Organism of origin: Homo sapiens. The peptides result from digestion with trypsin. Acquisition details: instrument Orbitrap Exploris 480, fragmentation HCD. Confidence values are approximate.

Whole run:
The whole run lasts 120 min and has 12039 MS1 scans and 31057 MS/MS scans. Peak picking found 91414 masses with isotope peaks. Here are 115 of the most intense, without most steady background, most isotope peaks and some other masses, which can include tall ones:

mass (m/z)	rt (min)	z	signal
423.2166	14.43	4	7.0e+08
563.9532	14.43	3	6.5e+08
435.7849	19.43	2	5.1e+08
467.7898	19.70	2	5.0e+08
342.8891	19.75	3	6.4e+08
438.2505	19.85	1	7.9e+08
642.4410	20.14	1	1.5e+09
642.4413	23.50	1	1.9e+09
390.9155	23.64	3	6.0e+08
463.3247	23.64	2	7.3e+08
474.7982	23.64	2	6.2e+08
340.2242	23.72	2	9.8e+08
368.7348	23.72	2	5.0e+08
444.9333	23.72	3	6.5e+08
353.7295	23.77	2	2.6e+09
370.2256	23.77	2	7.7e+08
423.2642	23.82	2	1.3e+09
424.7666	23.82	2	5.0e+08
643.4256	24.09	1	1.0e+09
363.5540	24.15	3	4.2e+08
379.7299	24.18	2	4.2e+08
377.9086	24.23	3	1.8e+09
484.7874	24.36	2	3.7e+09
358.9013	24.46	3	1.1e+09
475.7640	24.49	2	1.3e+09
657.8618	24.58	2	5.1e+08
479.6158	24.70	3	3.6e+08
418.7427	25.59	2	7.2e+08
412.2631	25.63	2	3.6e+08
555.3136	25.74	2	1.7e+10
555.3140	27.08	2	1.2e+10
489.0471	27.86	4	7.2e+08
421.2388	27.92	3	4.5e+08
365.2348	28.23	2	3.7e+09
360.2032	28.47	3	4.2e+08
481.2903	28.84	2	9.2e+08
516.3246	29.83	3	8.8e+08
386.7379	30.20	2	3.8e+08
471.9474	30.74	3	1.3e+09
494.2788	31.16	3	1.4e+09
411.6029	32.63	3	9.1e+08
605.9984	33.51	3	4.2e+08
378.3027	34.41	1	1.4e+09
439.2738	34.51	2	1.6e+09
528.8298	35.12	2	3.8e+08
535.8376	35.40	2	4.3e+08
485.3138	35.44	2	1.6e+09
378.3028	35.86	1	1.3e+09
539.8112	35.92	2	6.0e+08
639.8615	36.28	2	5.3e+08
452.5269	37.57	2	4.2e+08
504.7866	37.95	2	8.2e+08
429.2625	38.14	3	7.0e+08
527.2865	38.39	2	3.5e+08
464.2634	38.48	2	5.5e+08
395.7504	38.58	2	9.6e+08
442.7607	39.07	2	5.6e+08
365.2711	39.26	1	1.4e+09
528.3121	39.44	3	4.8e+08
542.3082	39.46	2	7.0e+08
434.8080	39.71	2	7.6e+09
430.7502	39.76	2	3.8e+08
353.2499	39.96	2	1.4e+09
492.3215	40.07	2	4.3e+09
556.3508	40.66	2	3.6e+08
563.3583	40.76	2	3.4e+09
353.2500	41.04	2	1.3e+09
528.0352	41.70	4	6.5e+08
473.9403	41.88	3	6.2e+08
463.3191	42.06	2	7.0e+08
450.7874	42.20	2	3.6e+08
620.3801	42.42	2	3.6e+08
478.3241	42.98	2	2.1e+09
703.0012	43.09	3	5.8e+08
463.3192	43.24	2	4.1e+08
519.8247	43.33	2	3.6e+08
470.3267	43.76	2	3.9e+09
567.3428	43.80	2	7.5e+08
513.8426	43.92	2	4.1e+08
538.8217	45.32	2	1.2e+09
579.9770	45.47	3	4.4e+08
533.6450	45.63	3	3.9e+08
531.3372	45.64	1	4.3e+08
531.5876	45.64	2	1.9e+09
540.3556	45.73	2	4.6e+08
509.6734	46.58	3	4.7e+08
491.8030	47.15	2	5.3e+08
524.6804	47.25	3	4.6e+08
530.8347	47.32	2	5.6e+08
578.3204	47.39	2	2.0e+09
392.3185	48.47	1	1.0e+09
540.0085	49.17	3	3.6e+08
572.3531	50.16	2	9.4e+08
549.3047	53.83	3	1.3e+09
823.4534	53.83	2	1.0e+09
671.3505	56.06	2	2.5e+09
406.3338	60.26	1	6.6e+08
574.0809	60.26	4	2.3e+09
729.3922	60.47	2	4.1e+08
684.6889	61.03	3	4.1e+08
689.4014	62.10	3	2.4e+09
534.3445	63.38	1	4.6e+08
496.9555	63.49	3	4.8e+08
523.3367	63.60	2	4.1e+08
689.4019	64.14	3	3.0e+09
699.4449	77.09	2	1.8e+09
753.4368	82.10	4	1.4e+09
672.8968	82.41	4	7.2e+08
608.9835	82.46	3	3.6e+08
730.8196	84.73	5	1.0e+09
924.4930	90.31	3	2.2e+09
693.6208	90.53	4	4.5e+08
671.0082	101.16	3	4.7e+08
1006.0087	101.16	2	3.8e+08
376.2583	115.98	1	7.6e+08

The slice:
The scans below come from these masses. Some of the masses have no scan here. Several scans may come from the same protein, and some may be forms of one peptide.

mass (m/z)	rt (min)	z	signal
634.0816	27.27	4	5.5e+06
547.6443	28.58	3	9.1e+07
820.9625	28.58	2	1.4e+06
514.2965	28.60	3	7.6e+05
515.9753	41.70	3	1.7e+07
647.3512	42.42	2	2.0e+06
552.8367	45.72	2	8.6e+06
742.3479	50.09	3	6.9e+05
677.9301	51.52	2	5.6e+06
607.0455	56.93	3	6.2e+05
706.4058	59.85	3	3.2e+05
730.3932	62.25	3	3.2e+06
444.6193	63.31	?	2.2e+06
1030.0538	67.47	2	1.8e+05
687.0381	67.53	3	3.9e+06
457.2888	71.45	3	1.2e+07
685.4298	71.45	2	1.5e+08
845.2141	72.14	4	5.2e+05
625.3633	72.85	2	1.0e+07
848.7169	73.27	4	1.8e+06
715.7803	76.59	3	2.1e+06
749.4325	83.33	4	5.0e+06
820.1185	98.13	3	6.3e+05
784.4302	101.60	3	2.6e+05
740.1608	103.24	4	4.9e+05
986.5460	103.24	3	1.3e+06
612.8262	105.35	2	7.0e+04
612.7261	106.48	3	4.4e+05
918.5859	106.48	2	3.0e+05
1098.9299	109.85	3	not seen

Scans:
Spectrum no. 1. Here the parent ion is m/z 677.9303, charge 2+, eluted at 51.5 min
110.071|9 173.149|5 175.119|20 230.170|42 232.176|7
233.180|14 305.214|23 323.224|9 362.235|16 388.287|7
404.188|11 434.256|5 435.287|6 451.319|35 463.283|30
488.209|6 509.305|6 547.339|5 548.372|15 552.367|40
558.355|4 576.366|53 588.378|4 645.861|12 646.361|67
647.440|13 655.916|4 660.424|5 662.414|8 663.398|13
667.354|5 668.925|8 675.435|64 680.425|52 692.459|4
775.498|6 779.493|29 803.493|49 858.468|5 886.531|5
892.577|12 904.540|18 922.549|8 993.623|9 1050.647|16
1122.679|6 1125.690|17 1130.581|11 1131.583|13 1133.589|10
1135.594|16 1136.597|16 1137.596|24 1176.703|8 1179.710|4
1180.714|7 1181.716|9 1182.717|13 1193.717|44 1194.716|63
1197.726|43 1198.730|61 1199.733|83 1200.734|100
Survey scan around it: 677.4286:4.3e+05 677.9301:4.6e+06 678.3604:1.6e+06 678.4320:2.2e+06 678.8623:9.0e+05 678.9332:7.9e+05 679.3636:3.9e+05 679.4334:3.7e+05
Rank 1: (tmtpro)-GTLVQTK(tmtpro) [very high]
From: Histone H1.4 (H1-4, P10412) (or a close relative)
What each peak is:
675.435	b4
576.366	b3
680.425	y3
803.493	b5
552.367	y2
451.319	y1
463.283	b2
779.493	y4
305.214	cleaved tag
904.540	b6
362.235	b1
548.372	a3
663.398	y3-NH3
647.440	a4
892.577	y5
993.623	y6
668.925	p-H2O++
662.414	y3-H2O
435.287	a2
775.498	a5
886.531	b6-H2O
558.355	b3-H2O

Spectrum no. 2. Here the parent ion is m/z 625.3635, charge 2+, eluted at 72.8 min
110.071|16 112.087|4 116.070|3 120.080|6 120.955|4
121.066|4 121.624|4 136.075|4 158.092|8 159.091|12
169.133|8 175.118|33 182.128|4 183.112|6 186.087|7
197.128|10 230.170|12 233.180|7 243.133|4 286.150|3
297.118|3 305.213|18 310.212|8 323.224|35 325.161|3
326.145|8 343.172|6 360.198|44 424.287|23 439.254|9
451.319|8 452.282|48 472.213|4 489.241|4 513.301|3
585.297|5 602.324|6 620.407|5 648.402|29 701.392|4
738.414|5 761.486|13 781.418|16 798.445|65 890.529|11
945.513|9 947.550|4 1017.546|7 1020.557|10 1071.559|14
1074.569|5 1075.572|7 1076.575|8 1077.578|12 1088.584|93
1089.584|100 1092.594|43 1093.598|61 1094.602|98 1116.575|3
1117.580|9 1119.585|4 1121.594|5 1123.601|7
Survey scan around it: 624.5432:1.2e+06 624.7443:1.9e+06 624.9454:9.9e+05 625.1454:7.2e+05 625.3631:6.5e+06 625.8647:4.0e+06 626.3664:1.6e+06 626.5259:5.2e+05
Rank 1: (tmtpro)-FPVLEGQR [very high]
From: Sulfhydryl oxidase 1 (QSOX1, O00391)
What each peak is:
798.445	y7
452.282	b1
360.198	y3
175.118	y1
648.402	b3
424.287	a1
305.213	cleaved tag
781.418	y7-NH3
761.486	b4
890.529	b5
439.254	int PVLE
310.212	int PVL
158.092	y1-NH3
343.172	y3-NH3
602.324	y5
120.080	immonium F
585.297	y5-NH3
620.407	a3
701.392	y6
489.241	y4
112.087	immonium R-NH3
472.213	y4-NH3
947.550	b6
286.150	y2-NH3

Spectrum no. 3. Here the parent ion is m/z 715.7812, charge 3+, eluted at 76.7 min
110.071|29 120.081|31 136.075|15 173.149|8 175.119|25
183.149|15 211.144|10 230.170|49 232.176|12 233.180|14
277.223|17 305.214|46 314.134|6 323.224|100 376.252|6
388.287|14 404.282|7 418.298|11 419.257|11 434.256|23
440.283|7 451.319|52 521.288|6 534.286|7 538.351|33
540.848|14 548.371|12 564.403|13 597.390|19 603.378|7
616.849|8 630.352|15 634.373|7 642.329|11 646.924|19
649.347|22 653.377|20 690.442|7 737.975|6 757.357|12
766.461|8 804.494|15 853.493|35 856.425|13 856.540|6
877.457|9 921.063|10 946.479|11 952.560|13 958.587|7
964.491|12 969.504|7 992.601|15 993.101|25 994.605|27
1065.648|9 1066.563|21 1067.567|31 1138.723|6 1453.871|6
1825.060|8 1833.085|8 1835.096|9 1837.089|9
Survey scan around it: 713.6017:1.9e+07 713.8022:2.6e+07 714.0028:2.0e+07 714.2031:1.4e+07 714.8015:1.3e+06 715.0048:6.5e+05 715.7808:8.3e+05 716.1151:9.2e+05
Rank 1: no confident match

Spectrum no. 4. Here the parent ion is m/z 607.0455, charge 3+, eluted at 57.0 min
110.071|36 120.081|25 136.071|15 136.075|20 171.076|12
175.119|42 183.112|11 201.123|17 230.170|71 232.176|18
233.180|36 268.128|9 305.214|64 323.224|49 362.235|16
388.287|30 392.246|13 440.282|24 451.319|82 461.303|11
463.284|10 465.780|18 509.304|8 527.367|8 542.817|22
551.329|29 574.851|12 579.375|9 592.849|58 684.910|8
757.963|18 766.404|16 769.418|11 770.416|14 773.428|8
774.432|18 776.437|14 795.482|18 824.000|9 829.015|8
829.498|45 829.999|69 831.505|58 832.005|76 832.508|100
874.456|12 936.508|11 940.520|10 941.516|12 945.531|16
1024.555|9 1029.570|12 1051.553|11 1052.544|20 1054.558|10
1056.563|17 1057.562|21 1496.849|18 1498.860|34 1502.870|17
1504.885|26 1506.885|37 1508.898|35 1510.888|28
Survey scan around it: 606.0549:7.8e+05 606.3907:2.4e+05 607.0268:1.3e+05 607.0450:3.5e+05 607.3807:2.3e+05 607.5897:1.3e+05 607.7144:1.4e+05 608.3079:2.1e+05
Rank 1: (tmtpro)-GFQEGLK(tmtpro)K(tmtpro) [high]
From: Inositol 1,4,5-triphosphate receptor associated 1 (IRAG1, Q9Y6F6)
What each peak is:
451.319	y1
305.214	cleaved tag
120.081	immonium F
362.235	b1
766.404	b4
936.508	b6
527.367	y4++
509.304	b2
684.910	b7++

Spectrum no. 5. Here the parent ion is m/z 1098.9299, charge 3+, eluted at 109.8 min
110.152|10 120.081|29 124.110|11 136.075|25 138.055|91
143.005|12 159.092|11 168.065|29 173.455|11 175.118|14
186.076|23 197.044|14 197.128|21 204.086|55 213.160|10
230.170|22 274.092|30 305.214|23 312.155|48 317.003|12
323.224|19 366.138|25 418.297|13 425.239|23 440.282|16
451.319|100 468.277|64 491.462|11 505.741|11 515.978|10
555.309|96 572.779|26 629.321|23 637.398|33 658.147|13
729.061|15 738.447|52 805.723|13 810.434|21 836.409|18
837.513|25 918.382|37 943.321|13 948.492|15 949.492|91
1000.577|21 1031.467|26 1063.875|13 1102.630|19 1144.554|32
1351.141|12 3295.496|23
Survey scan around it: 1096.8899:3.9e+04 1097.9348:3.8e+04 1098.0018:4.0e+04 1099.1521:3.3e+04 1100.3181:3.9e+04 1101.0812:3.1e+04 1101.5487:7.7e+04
Rank 1: (tmtpro)-YSPDC(triox)IIIVVSNPVDILTYVTWK(tmtpro) [low]
From: L-lactate dehydrogenase B chain (LDHB, P07195), if the peptide is right
What each peak is:
451.319	y1
555.309	b2
468.277	b1
738.447	y3
312.155	int PVD
918.382	b5
637.398	y2
1144.554	b7
1031.467	b6
837.513	y4
136.075	immonium Y
425.239	int PVDI
305.214	cleaved tag
1000.577	y5
440.282	a1
159.092	immonium W

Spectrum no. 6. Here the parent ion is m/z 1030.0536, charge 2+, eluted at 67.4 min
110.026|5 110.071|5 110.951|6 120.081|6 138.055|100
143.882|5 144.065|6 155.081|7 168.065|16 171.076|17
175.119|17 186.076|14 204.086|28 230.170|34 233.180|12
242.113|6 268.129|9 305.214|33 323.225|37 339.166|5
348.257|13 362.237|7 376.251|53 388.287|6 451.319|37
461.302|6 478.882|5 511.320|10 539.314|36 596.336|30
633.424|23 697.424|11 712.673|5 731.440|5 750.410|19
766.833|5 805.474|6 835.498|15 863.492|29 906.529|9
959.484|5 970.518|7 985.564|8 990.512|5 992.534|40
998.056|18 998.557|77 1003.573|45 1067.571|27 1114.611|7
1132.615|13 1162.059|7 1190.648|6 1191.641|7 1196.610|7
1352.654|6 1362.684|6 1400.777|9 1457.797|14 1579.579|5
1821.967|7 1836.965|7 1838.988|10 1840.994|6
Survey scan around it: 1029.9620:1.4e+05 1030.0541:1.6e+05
Rank 1: (tmtpro)-AYGPGIEPTGN(deam)M(ox)VK(tmtpro) [high]
From: Filamin-A (FLNA, P21333)
What each peak is:
376.251	b1
1003.573	y7-CH4SO
992.534	b7
451.319	y1
539.314	b2
305.214	cleaved tag
596.336	b3
863.492	b6
1067.571	y7
633.424	y3-CH4SO
750.410	b5
998.056	p-CH4SO++
835.498	a6
1132.615	y8-CH4SO
348.257	a1
697.424	y3
511.320	a2
1196.610	y8
970.518	y6
1362.684	b11
805.474	y5-CH4SO

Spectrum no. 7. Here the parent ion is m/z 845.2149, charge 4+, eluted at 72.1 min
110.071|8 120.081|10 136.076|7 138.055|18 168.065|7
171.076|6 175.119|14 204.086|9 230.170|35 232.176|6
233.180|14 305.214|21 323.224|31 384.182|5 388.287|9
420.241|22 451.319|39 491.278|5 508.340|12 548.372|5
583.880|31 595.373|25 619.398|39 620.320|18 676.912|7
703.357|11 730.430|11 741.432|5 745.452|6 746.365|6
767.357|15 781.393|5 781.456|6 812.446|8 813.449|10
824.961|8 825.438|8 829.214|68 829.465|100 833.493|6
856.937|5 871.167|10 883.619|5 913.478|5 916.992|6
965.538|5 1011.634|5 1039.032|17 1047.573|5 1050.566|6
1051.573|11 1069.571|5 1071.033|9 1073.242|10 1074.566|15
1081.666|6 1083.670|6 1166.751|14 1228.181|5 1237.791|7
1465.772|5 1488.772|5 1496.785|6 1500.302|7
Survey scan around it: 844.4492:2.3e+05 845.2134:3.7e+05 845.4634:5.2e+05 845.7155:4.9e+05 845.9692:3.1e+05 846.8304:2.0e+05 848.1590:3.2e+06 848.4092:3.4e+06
Rank 1: (tmtpro)-DAEM(ox)PATEK(tmtpro)DLAEDAPWK(tmtpro)K(tmtpro) [very high]
From: Filamin-A (FLNA, P21333)
What each peak is:
829.465	p-CH4SO++++ isotope
829.214	p-CH4SO++++
619.398	y5++
451.319	y1
583.880	y4++
420.241	b1
305.214	cleaved tag
620.320	b3
767.357	b4
1166.751	y4
703.357	b4-CH4SO
871.167	y15+++
1071.033	b14++
676.912	y6++
1237.791	y5
833.493	y9++
781.456	y12+++
856.937	b10++
491.278	b2
741.432	y7++
913.478	b11++
883.619	y2

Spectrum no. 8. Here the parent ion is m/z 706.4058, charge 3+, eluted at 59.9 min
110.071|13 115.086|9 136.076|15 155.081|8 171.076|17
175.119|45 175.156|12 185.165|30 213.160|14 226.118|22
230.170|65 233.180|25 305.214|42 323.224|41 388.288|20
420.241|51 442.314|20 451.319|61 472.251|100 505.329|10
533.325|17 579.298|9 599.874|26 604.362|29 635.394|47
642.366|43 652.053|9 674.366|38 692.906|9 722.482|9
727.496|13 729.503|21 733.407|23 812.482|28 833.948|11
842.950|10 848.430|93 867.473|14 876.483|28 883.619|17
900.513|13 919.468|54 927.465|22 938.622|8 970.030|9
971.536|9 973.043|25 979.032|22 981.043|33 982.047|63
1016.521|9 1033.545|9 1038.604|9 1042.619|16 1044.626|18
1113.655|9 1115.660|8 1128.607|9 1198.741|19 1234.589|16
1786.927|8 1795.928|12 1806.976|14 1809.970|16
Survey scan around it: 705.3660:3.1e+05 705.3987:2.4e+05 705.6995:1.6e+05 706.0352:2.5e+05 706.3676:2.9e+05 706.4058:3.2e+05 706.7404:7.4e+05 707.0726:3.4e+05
Relative to scan 7, the neutral mass is about 1260.63 Da lighter. Shared peaks include that scan's b1, y1 and y2.
Rank 1: (tmtpro)-DLAEDAPW(diox)K(tmtpro)K(tmtpro) [high]
From: Filamin-A (FLNA, P21333) (or a close relative)
What each peak is:
848.430	b5
451.319	y1
919.468	b6
420.241	b1
635.394	y5++
305.214	cleaved tag
604.362	b3
599.874	y4++
733.407	b4
442.314	y2++
1198.741	y4
883.619	y2
533.325	b2
1234.589	b8
833.948	b9++
505.329	a2
1016.521	b7
692.906	y6++

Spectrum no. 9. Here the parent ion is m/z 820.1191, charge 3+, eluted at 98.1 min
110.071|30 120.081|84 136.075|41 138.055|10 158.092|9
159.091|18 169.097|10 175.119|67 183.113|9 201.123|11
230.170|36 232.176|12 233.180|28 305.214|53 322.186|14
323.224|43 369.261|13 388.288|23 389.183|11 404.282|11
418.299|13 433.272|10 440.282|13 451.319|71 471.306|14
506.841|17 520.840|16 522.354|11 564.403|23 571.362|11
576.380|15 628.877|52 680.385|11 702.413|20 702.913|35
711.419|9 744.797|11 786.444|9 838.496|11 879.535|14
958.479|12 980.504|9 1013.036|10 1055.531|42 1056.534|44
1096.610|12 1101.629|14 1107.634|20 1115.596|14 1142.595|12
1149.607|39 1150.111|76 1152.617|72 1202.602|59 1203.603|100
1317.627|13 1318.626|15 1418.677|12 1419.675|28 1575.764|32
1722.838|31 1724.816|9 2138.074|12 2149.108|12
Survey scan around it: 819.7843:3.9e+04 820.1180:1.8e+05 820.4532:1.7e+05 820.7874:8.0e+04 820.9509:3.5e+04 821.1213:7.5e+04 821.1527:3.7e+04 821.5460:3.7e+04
Rank 1: (tmtpro)-K(tmtpro)FGVTDFPSC(cam)YLLFR [very high]
From: Sulfhydryl oxidase 1 (QSOX1, O00391)
What each peak is:
120.081	immonium F
175.119	y1
1202.602	y9
305.214	cleaved tag
628.877	b6++
1056.534	y8 isotope
1055.531	y8
136.075	immonium Y
702.413	b7++
520.840	b4++
1318.626	y10 isotope
322.186	y2
471.306	b3++
1317.627	y10
369.261	b1++
958.479	y7
1418.677	y11
571.362	b5++
711.419	y5
158.092	y1-NH3

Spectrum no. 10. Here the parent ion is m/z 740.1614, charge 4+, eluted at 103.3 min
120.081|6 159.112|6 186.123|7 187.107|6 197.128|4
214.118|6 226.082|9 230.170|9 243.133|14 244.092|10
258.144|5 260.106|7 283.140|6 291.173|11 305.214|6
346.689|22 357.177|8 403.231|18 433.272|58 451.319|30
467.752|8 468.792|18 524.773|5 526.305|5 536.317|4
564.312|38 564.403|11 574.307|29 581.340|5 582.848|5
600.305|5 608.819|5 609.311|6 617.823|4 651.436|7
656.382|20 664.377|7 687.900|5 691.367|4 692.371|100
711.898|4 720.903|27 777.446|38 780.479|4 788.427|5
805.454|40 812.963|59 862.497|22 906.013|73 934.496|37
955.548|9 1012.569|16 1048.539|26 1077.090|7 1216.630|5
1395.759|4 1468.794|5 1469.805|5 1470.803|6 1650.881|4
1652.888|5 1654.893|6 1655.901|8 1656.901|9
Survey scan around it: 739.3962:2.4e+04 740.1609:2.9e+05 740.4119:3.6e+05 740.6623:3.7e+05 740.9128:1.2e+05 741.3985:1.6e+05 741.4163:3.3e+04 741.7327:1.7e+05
Rank 1: (tmtpro)-QMQLENVSVALEFLDRESIK(tmtpro) [very high]
From: Filamin-A (FLNA, P21333) (or a close relative)
What each peak is:
692.371	b3
906.013	y13++
812.963	y11++
433.272	b1
805.454	b4
777.446	y10++
564.312	b2
934.496	b5
451.319	y1
720.903	y9++
1048.539	b6
862.497	y12++
656.382	y8++
468.792	y5++
1012.569	y15++
243.133	int LE
564.403	y2
244.092	int EN
226.082	int EN-H2O
955.548	y14++
357.177	int LEN
186.123	int NV-CO
664.377	a3
1077.090	y16++
260.106	int MQ
651.436	y3
159.112	int VS-CO
214.118	int NV
120.081	immonium F
187.107	int VS
305.214	cleaved tag
1216.630	b8-H2O
788.427	b4-NH3
582.848	y7++
526.305	y6++
258.144	int SVA
711.898	y9-H2O++
536.317	a2
780.479	y4

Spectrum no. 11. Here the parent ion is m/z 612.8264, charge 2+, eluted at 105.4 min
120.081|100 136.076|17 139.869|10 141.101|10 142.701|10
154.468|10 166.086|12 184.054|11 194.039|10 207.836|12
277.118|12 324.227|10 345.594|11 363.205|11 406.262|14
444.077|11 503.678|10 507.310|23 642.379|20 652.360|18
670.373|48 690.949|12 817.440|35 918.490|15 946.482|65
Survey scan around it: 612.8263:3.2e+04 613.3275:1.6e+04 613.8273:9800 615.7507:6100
Rank 1: (tmtpro)-TTYFEIF [very high]
From: Filamin-A (FLNA, P21333)
What each peak is:
120.081	immonium F
946.482	b5
670.373	b3
817.440	b4
507.310	b2
642.379	a3
652.360	b3-H2O
136.076	immonium Y
918.490	a5
406.262	b1
277.118	int FE
166.086	y1

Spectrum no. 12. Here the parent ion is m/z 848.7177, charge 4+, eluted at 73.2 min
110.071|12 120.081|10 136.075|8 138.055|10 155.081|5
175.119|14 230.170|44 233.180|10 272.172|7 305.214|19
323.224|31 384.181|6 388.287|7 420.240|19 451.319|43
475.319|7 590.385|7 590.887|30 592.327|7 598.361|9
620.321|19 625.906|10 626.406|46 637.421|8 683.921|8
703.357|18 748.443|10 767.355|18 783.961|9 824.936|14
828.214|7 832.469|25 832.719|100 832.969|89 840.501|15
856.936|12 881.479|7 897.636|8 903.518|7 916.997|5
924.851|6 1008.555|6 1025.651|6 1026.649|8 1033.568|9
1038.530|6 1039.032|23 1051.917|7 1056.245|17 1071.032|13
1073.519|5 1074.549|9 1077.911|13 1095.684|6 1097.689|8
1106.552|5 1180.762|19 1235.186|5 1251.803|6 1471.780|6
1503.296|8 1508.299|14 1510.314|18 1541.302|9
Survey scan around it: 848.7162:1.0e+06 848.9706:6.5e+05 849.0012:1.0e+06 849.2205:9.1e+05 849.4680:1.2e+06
Rank 1: no confident match

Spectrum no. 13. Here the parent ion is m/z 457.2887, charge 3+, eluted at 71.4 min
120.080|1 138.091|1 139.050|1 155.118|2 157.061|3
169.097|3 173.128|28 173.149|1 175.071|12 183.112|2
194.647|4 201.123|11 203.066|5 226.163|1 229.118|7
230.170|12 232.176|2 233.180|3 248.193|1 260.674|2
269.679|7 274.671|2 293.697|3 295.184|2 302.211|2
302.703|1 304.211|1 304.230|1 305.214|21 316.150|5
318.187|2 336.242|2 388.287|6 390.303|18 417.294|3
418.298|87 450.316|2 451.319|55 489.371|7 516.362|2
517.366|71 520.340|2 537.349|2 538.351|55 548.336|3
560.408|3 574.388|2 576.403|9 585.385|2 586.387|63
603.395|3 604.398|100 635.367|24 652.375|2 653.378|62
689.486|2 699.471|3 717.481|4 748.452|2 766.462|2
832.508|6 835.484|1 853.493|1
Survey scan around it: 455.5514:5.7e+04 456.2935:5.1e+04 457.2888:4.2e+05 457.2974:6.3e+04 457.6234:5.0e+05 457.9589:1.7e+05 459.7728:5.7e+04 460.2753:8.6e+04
Rank 1: (tmtpro)-LVSIDSK(tmtpro) [very high]
From: Filamin-A (FLNA, P21333) (or a close relative)
What each peak is:
604.398	b3
418.298	b1
517.366	b2
586.387	b3-H2O
653.378	y3
538.351	y2
451.319	y1
173.128	int SI-CO
635.367	y3-H2O
305.214	cleaved tag
390.303	a1
175.071	int DS-CO
201.123	int SI
576.403	a3
229.118	int ID
489.371	a2
269.679	y2++
832.508	b5
203.066	int DS
316.150	int SID
717.481	b4
699.471	b4-H2O
689.486	a4
318.187	y3-H2O++
520.340	y2-H2O
260.674	y2-H2O++
766.462	y4
183.112	int SI-H2O
748.452	y4-H2O
835.484	y5-H2O
226.163	y1++
853.493	y5

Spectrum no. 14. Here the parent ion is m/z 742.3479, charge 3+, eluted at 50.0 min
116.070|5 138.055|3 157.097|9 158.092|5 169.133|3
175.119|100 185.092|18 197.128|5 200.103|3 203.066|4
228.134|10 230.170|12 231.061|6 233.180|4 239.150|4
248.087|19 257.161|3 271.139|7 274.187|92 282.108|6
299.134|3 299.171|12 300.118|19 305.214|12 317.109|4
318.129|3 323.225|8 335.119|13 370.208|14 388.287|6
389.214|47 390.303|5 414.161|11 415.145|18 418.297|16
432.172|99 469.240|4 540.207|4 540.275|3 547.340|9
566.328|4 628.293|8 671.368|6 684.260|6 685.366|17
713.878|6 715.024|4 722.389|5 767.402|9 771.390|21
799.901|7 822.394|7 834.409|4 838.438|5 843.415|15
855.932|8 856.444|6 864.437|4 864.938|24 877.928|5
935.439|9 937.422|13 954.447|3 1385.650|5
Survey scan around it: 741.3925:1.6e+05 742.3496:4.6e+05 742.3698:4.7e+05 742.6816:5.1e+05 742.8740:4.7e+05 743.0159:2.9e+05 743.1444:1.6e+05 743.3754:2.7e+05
Rank 1: (tmtpro)-IEC(cam)DDK(tmtpro)GDGSC(triox)DVR [high]
From: Filamin-A (FLNA, P21333) (or a close relative)
What each peak is:
175.119	y1
274.187	y2
389.214	y3
771.390	b8++
685.366	b6++
418.297	b1
843.415	b10++
937.422	b5
305.214	cleaved tag
547.340	b2
822.394	b4
799.901	b9++
713.878	b7++
684.260	y6
231.061	int DD
158.092	y1-NH3
390.303	a1
834.409	b10-H2O++
540.207	y4
203.066	int DD-CO
317.109	int GDGS
257.161	y2-NH3

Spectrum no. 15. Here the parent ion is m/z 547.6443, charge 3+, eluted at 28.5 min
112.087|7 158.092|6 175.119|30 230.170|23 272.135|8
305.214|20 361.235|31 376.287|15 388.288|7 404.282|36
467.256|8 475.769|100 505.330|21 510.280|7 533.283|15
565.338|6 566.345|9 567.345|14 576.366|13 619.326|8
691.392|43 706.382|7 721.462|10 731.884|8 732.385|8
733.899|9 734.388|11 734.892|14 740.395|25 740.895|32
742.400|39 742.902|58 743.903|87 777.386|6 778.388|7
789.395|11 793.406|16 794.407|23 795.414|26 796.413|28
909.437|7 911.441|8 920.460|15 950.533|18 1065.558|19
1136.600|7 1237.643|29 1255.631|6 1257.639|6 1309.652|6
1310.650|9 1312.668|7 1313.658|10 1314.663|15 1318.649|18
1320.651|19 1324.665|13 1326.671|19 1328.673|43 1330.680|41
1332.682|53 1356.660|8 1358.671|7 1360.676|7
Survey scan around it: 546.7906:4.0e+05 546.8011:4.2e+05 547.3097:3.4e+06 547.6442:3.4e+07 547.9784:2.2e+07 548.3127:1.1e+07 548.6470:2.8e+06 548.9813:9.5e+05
Rank 1: (tmtpro)-VTAN(deam)NDK(tmtpro)NR [very high]
From: Filamin-A (FLNA, P21333)
What each peak is:
475.769	y5++
691.392	b4
404.282	b1
361.235	y3++
175.119	y1
1237.643	y8
505.330	b2
305.214	cleaved tag
1065.558	y6
950.533	y5
920.460	b6
376.287	a1
533.283	y6++
576.366	b3
721.462	y3
272.135	y2-NH3
467.256	y5-NH3++
619.326	y8++
1136.600	y7
112.087	immonium R-NH3
158.092	y1-NH3

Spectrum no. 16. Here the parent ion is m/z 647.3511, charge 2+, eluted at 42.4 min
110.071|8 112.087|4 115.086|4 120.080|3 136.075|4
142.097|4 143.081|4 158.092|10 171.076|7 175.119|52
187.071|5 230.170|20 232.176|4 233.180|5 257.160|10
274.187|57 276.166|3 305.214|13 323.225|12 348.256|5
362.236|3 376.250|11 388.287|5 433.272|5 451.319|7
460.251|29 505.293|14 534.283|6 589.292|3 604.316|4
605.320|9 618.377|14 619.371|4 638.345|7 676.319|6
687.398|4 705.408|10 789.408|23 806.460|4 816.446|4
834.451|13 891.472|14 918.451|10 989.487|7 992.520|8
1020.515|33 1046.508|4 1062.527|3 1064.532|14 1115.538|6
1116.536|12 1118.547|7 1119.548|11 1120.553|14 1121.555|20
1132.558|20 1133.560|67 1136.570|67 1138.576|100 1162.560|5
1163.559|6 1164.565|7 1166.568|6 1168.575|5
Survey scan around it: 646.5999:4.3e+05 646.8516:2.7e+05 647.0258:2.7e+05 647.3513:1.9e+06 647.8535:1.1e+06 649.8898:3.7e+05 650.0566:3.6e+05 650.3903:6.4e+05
Rank 1: (tmtpro)-AELSEGQ(deam)VR [very high]
From: Isoform 3 of Tropomyosin alpha-1 chain (TPM1, P09493-3) (or a close relative)
What each peak is:
274.187	y2
175.119	y1
1020.515	b7
460.251	y4
789.408	y7
618.377	b3
505.293	b2
891.472	b6
834.451	b5
305.214	cleaved tag
376.250	b1
705.408	b4
257.160	y2-NH3
918.451	y8
158.092	y1-NH3
992.520	a7
638.345	p-H2O++
676.319	y6
348.256	a1
112.087	immonium R-NH3
806.460	a5
687.398	b4-H2O
816.446	b5-H2O
589.292	y5

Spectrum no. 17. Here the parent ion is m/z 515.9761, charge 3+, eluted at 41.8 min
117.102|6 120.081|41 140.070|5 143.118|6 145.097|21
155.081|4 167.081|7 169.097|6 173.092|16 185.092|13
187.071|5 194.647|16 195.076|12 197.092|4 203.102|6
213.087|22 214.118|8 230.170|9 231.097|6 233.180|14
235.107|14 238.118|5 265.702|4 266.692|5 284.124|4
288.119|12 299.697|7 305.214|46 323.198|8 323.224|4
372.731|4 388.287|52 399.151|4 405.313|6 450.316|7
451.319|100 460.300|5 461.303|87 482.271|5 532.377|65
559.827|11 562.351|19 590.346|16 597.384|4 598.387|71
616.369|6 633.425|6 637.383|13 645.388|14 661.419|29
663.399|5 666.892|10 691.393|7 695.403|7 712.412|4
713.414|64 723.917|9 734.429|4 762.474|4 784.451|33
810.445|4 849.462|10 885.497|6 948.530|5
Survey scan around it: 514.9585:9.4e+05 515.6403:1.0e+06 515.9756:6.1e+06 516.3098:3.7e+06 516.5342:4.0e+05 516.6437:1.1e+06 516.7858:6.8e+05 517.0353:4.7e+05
Rank 1: VK(tmtpro)ETADFK(tmtpro) [very high]
From: Filamin-A (FLNA, P21333)
What each peak is:
451.319	y1
598.387	y2
532.377	b2
713.414	y3
305.214	cleaved tag
120.081	immonium F
784.451	y4
661.419	b3
213.087	int ET-H2O
145.097	int TA-CO
562.351	int K(tmtpro)E
173.092	int TA
645.388	int K(tmtpro)ET-H2O
288.119	int TAD
299.697	y2++
695.403	y3-H2O
885.497	y5
231.097	int ET
203.102	int ET-CO
633.425	a3
187.071	int AD
948.530	b6
266.692	b2++
663.399	int K(tmtpro)ET
372.731	b4-H2O++
155.081	int TA-H2O

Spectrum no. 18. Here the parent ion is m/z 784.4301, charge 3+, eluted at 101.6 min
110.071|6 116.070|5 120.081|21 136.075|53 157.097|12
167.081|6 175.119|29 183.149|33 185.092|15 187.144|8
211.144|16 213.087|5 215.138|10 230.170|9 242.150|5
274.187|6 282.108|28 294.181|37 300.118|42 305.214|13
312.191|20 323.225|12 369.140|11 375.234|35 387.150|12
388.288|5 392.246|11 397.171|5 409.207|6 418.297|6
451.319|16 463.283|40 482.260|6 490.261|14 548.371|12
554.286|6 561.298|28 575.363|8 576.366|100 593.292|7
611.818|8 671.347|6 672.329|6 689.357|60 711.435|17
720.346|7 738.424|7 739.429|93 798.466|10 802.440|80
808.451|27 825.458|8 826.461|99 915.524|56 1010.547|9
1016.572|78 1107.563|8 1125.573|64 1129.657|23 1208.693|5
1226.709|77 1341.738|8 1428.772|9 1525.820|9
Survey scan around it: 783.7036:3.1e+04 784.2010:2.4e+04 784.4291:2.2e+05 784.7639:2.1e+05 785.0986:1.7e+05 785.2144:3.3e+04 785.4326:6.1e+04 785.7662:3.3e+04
Rank 1: (tmtpro)-SALYSPSDPLTLLQADTVR [very high]
From: Sulfhydryl oxidase 1 (QSOX1, O00391)
What each peak is:
576.366	b3
826.461	b5
739.429	b4
802.440	y7
1016.572	y9
1226.709	y11
1125.573	b8
689.357	y6
915.524	y8
136.075	immonium Y
300.118	int PSD
463.283	b2
294.181	int PLT-H2O
375.234	y3
183.149	int PL-CO
175.119	y1
561.298	y5
282.108	int PSD-H2O
808.451	b5-H2O
1129.657	y10
312.191	int PLT
711.435	a4
211.144	int PL
185.092	int SP
490.261	y4
305.214	cleaved tag
548.371	a3
387.150	int SPSD
157.097	int SP-CO
392.246	b1
215.138	int LT
798.466	a5
1525.820	y14
1010.547	b7
1428.772	y13
1341.738	y12
1107.563	b8-H2O
187.144	int LT-CO
167.081	int SP-H2O
672.329	y6-NH3
671.347	y6-H2O
274.187	y2
242.150	int LQ
213.087	int DP
1208.693	y11-H2O
397.171	int PSDP

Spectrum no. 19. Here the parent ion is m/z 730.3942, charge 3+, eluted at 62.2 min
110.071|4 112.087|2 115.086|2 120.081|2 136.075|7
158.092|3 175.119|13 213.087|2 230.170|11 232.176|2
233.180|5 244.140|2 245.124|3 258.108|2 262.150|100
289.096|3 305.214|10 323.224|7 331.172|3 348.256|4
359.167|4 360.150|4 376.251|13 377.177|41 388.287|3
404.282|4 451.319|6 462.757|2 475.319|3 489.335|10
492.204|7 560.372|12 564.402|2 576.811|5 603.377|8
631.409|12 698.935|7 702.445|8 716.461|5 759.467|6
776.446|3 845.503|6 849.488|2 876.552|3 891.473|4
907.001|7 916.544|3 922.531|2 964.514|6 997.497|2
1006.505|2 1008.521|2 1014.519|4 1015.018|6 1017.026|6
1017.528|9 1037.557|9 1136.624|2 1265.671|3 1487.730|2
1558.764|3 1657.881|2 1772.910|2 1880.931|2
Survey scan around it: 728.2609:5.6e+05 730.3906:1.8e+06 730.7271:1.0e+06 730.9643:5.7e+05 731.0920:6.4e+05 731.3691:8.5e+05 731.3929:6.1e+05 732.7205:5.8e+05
Rank 1: (tmtpro)-ALAAAGYDVEK(tmtpro)N(deam)N(deam)SR [very high]
From: Histone H1.4 (H1-4, P10412) (or a close relative)
What each peak is:
262.150	y2
377.177	y3
376.251	b1
175.119	y1
560.372	b3
631.409	b4
305.214	cleaved tag
489.335	b2
1037.557	b8
702.445	b5
136.075	immonium Y
492.204	y4
907.001	b12++
759.467	b6
964.514	b13++
576.811	y7++
348.256	a1
359.167	y3-H2O
360.150	y3-NH3
776.446	int DVEK(tmtpro)
245.124	y2-NH3
158.092	y1-NH3
1265.671	b10
1558.764	y11
1136.624	b9
112.087	immonium R-NH3
1487.730	y10
244.140	y2-H2O
922.531	b7
849.488	b11++
462.757	y5++

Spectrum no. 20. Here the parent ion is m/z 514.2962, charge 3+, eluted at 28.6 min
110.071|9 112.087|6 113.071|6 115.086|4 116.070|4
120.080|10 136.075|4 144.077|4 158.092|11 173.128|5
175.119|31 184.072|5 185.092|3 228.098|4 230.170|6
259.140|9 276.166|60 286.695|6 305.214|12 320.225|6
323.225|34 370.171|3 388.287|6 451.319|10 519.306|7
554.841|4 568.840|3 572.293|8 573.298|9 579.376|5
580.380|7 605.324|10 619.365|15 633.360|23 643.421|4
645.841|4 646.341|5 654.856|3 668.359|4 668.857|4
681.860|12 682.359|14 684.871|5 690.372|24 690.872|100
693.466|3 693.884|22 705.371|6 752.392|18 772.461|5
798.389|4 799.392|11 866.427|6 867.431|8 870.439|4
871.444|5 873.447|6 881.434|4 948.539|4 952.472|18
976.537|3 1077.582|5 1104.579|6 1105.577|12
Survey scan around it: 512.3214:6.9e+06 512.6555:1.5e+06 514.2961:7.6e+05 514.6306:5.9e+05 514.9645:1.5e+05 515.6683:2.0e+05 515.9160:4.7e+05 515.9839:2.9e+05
Rank 1: (tmtpro)-KRAEFTVETR [very high]
From: Filamin-A (FLNA, P21333)
What each peak is:
276.166	y2
175.119	y1
633.360	b8++
952.472	y8
752.392	y6
305.214	cleaved tag
158.092	y1-NH3
120.080	immonium F
605.324	y5
259.140	y2-NH3
519.306	b6++
286.695	b2-NH3++
112.087	immonium R-NH3
772.461	b4-NH3
881.434	y7
643.421	b3-NH3
568.840	b7++

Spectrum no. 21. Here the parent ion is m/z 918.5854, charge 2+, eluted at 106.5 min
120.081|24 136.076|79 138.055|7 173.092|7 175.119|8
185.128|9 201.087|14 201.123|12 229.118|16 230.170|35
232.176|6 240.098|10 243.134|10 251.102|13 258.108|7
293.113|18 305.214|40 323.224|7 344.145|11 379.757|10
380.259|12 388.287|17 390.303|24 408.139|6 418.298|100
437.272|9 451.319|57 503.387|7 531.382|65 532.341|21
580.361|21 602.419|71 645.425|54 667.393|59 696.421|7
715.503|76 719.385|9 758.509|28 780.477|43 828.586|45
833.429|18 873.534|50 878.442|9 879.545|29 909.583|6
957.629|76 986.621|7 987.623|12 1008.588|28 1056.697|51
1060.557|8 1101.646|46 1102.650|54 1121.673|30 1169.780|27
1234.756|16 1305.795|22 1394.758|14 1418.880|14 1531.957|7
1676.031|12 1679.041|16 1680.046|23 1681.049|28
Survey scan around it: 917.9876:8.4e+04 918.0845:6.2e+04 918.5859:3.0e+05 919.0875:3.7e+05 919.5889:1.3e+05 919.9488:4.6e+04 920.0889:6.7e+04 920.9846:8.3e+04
Rank 1: (tmtpro)-LIALLEVLSQ(deam)K(tmtpro) [very high]
From: Filamin-A (FLNA, P21333) (or a close relative)
What each peak is:
418.298	b1
957.629	b6
715.503	b4
602.419	b3
531.382	b2
667.393	y3
451.319	y1
1056.697	b7
828.586	b5
780.477	y4
305.214	cleaved tag
1121.673	y7
879.545	y5
1008.588	y6
1169.780	b8
390.303	a1
1305.795	y9
580.361	y2
229.118	int EV
1234.756	y8
1418.880	y10
201.123	int LS
243.134	int LE
185.128	int IA
503.387	a2
909.583	p-H2O++

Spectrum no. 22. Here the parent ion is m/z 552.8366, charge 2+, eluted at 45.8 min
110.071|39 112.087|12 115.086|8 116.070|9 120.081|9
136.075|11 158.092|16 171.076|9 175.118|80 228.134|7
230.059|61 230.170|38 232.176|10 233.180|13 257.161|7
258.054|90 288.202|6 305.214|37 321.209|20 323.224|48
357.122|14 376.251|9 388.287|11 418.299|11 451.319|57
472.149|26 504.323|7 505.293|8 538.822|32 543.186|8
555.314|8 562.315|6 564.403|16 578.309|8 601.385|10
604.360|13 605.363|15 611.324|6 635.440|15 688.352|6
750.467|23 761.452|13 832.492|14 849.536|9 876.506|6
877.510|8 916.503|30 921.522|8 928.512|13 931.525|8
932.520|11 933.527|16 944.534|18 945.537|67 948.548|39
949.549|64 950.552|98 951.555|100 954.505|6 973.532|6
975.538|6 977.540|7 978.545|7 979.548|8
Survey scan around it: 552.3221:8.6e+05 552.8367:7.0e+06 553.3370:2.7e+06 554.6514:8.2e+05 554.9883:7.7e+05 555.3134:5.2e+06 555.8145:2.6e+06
Rank 1: (tmtpro)-AEVVGAVR [high]
From: Inositol 1,4,5-triphosphate receptor associated 1 (IRAG1, Q9Y6F6)
What each peak is:
175.118	y1
305.214	cleaved tag
158.092	y1-NH3
604.360	b3
112.087	immonium R-NH3
376.251	b1
505.293	b2
257.161	y2-NH3

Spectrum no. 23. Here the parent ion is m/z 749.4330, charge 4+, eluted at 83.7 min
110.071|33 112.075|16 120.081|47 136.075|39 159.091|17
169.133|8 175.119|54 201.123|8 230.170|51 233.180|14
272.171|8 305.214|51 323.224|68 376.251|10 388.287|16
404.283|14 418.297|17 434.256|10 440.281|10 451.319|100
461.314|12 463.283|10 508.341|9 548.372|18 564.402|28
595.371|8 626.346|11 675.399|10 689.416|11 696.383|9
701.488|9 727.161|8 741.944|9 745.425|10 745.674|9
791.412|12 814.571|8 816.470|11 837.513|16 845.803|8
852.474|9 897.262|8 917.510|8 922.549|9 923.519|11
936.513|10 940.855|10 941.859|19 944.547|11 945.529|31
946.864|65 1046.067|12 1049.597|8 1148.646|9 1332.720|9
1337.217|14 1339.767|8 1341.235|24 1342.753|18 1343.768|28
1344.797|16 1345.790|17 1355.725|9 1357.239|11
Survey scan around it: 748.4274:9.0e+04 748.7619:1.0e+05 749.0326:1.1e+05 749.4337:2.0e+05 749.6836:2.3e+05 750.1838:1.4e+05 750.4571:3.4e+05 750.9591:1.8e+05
Rank 1: none found

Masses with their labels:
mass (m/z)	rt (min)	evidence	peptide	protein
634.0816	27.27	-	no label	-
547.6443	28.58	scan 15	(tmtpro)-VTAN(deam)NDK(tmtpro)NR	FLNA
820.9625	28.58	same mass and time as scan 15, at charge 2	(tmtpro)-VTAN(deam)NDK(tmtpro)NR	FLNA
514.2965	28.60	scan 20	(tmtpro)-KRAEFTVETR	FLNA
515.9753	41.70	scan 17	VK(tmtpro)ETADFK(tmtpro)	FLNA
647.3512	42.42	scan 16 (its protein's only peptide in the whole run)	(tmtpro)-AELSEGQ(deam)VR	TPM1 (or a close relative) (rests on one peptide)
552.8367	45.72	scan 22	(tmtpro)-AEVVGAVR	IRAG1
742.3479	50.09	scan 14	(tmtpro)-IEC(cam)DDK(tmtpro)GDGSC(triox)DVR	FLNA (or a close relative)
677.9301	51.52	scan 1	(tmtpro)-GTLVQTK(tmtpro)	H1-4 (or a close relative)
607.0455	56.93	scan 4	(tmtpro)-GFQEGLK(tmtpro)K(tmtpro)	IRAG1
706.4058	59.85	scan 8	(tmtpro)-DLAEDAPW(diox)K(tmtpro)K(tmtpro)	FLNA (or a close relative)
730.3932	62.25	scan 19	(tmtpro)-ALAAAGYDVEK(tmtpro)N(deam)N(deam)SR	H1-4 (or a close relative)
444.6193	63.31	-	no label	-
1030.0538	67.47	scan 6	(tmtpro)-AYGPGIEPTGN(deam)M(ox)VK(tmtpro)	FLNA
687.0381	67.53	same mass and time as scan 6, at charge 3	(tmtpro)-AYGPGIEPTGN(deam)M(ox)VK(tmtpro)	FLNA
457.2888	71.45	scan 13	(tmtpro)-LVSIDSK(tmtpro)	FLNA (or a close relative)
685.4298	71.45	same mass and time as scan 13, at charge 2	(tmtpro)-LVSIDSK(tmtpro)	FLNA (or a close relative)
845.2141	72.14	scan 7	(tmtpro)-DAEM(ox)PATEK(tmtpro)DLAEDAPWK(tmtpro)K(tmtpro)	FLNA
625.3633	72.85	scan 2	(tmtpro)-FPVLEGQR	QSOX1
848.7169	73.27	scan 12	no label	-
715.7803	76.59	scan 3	no label	-
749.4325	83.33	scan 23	no label	-
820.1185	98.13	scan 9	(tmtpro)-K(tmtpro)FGVTDFPSC(cam)YLLFR	QSOX1
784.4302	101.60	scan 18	(tmtpro)-SALYSPSDPLTLLQADTVR	QSOX1
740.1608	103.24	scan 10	(tmtpro)-QMQLENVSVALEFLDRESIK(tmtpro)	FLNA (or a close relative)
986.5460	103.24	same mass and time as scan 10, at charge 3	(tmtpro)-QMQLENVSVALEFLDRESIK(tmtpro)	FLNA (or a close relative)
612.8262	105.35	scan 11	(tmtpro)-TTYFEIF	FLNA
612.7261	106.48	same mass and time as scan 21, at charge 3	(tmtpro)-LIALLEVLSQ(deam)K(tmtpro)	FLNA (or a close relative)
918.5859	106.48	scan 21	(tmtpro)-LIALLEVLSQ(deam)K(tmtpro)	FLNA (or a close relative)
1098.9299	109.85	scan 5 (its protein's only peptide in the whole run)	(tmtpro)-YSPDC(triox)IIIVVSNPVDILTYVTWK(tmtpro) (only a guess)	LDHB, if the peptide is right (rests on one peptide)

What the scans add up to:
- Scans 1 and 19: 2 peptides of Histone H1.4 (H1-4, P10412). These scans cover residues 65-79 and 91-97 of its 219 residues. Each could also come from a close relative.
- Scans 2, 9 and 18: 3 peptides of Sulfhydryl oxidase 1 (QSOX1, O00391). These scans cover residues 33-51, 228-242 and 319-326 of its 747 residues.
- Scans 4 and 22: 2 peptides of Inositol 1,4,5-triphosphate receptor associated 1 (IRAG1, Q9Y6F6). These scans cover residues 609-616 and 779-786 of its 904 residues.
- Scans 6, 7, 8, 10, 11, 13, 14, 15, 17, 20 and 21: 11 peptides of Filamin-A (FLNA, P21333). These scans cover residues 25-43, 77-87, 101-127, 286-309, 332-340, 401-407, 497-504 and 621-634 of its 2647 residues. 5 of the peptides could also come from a close relative.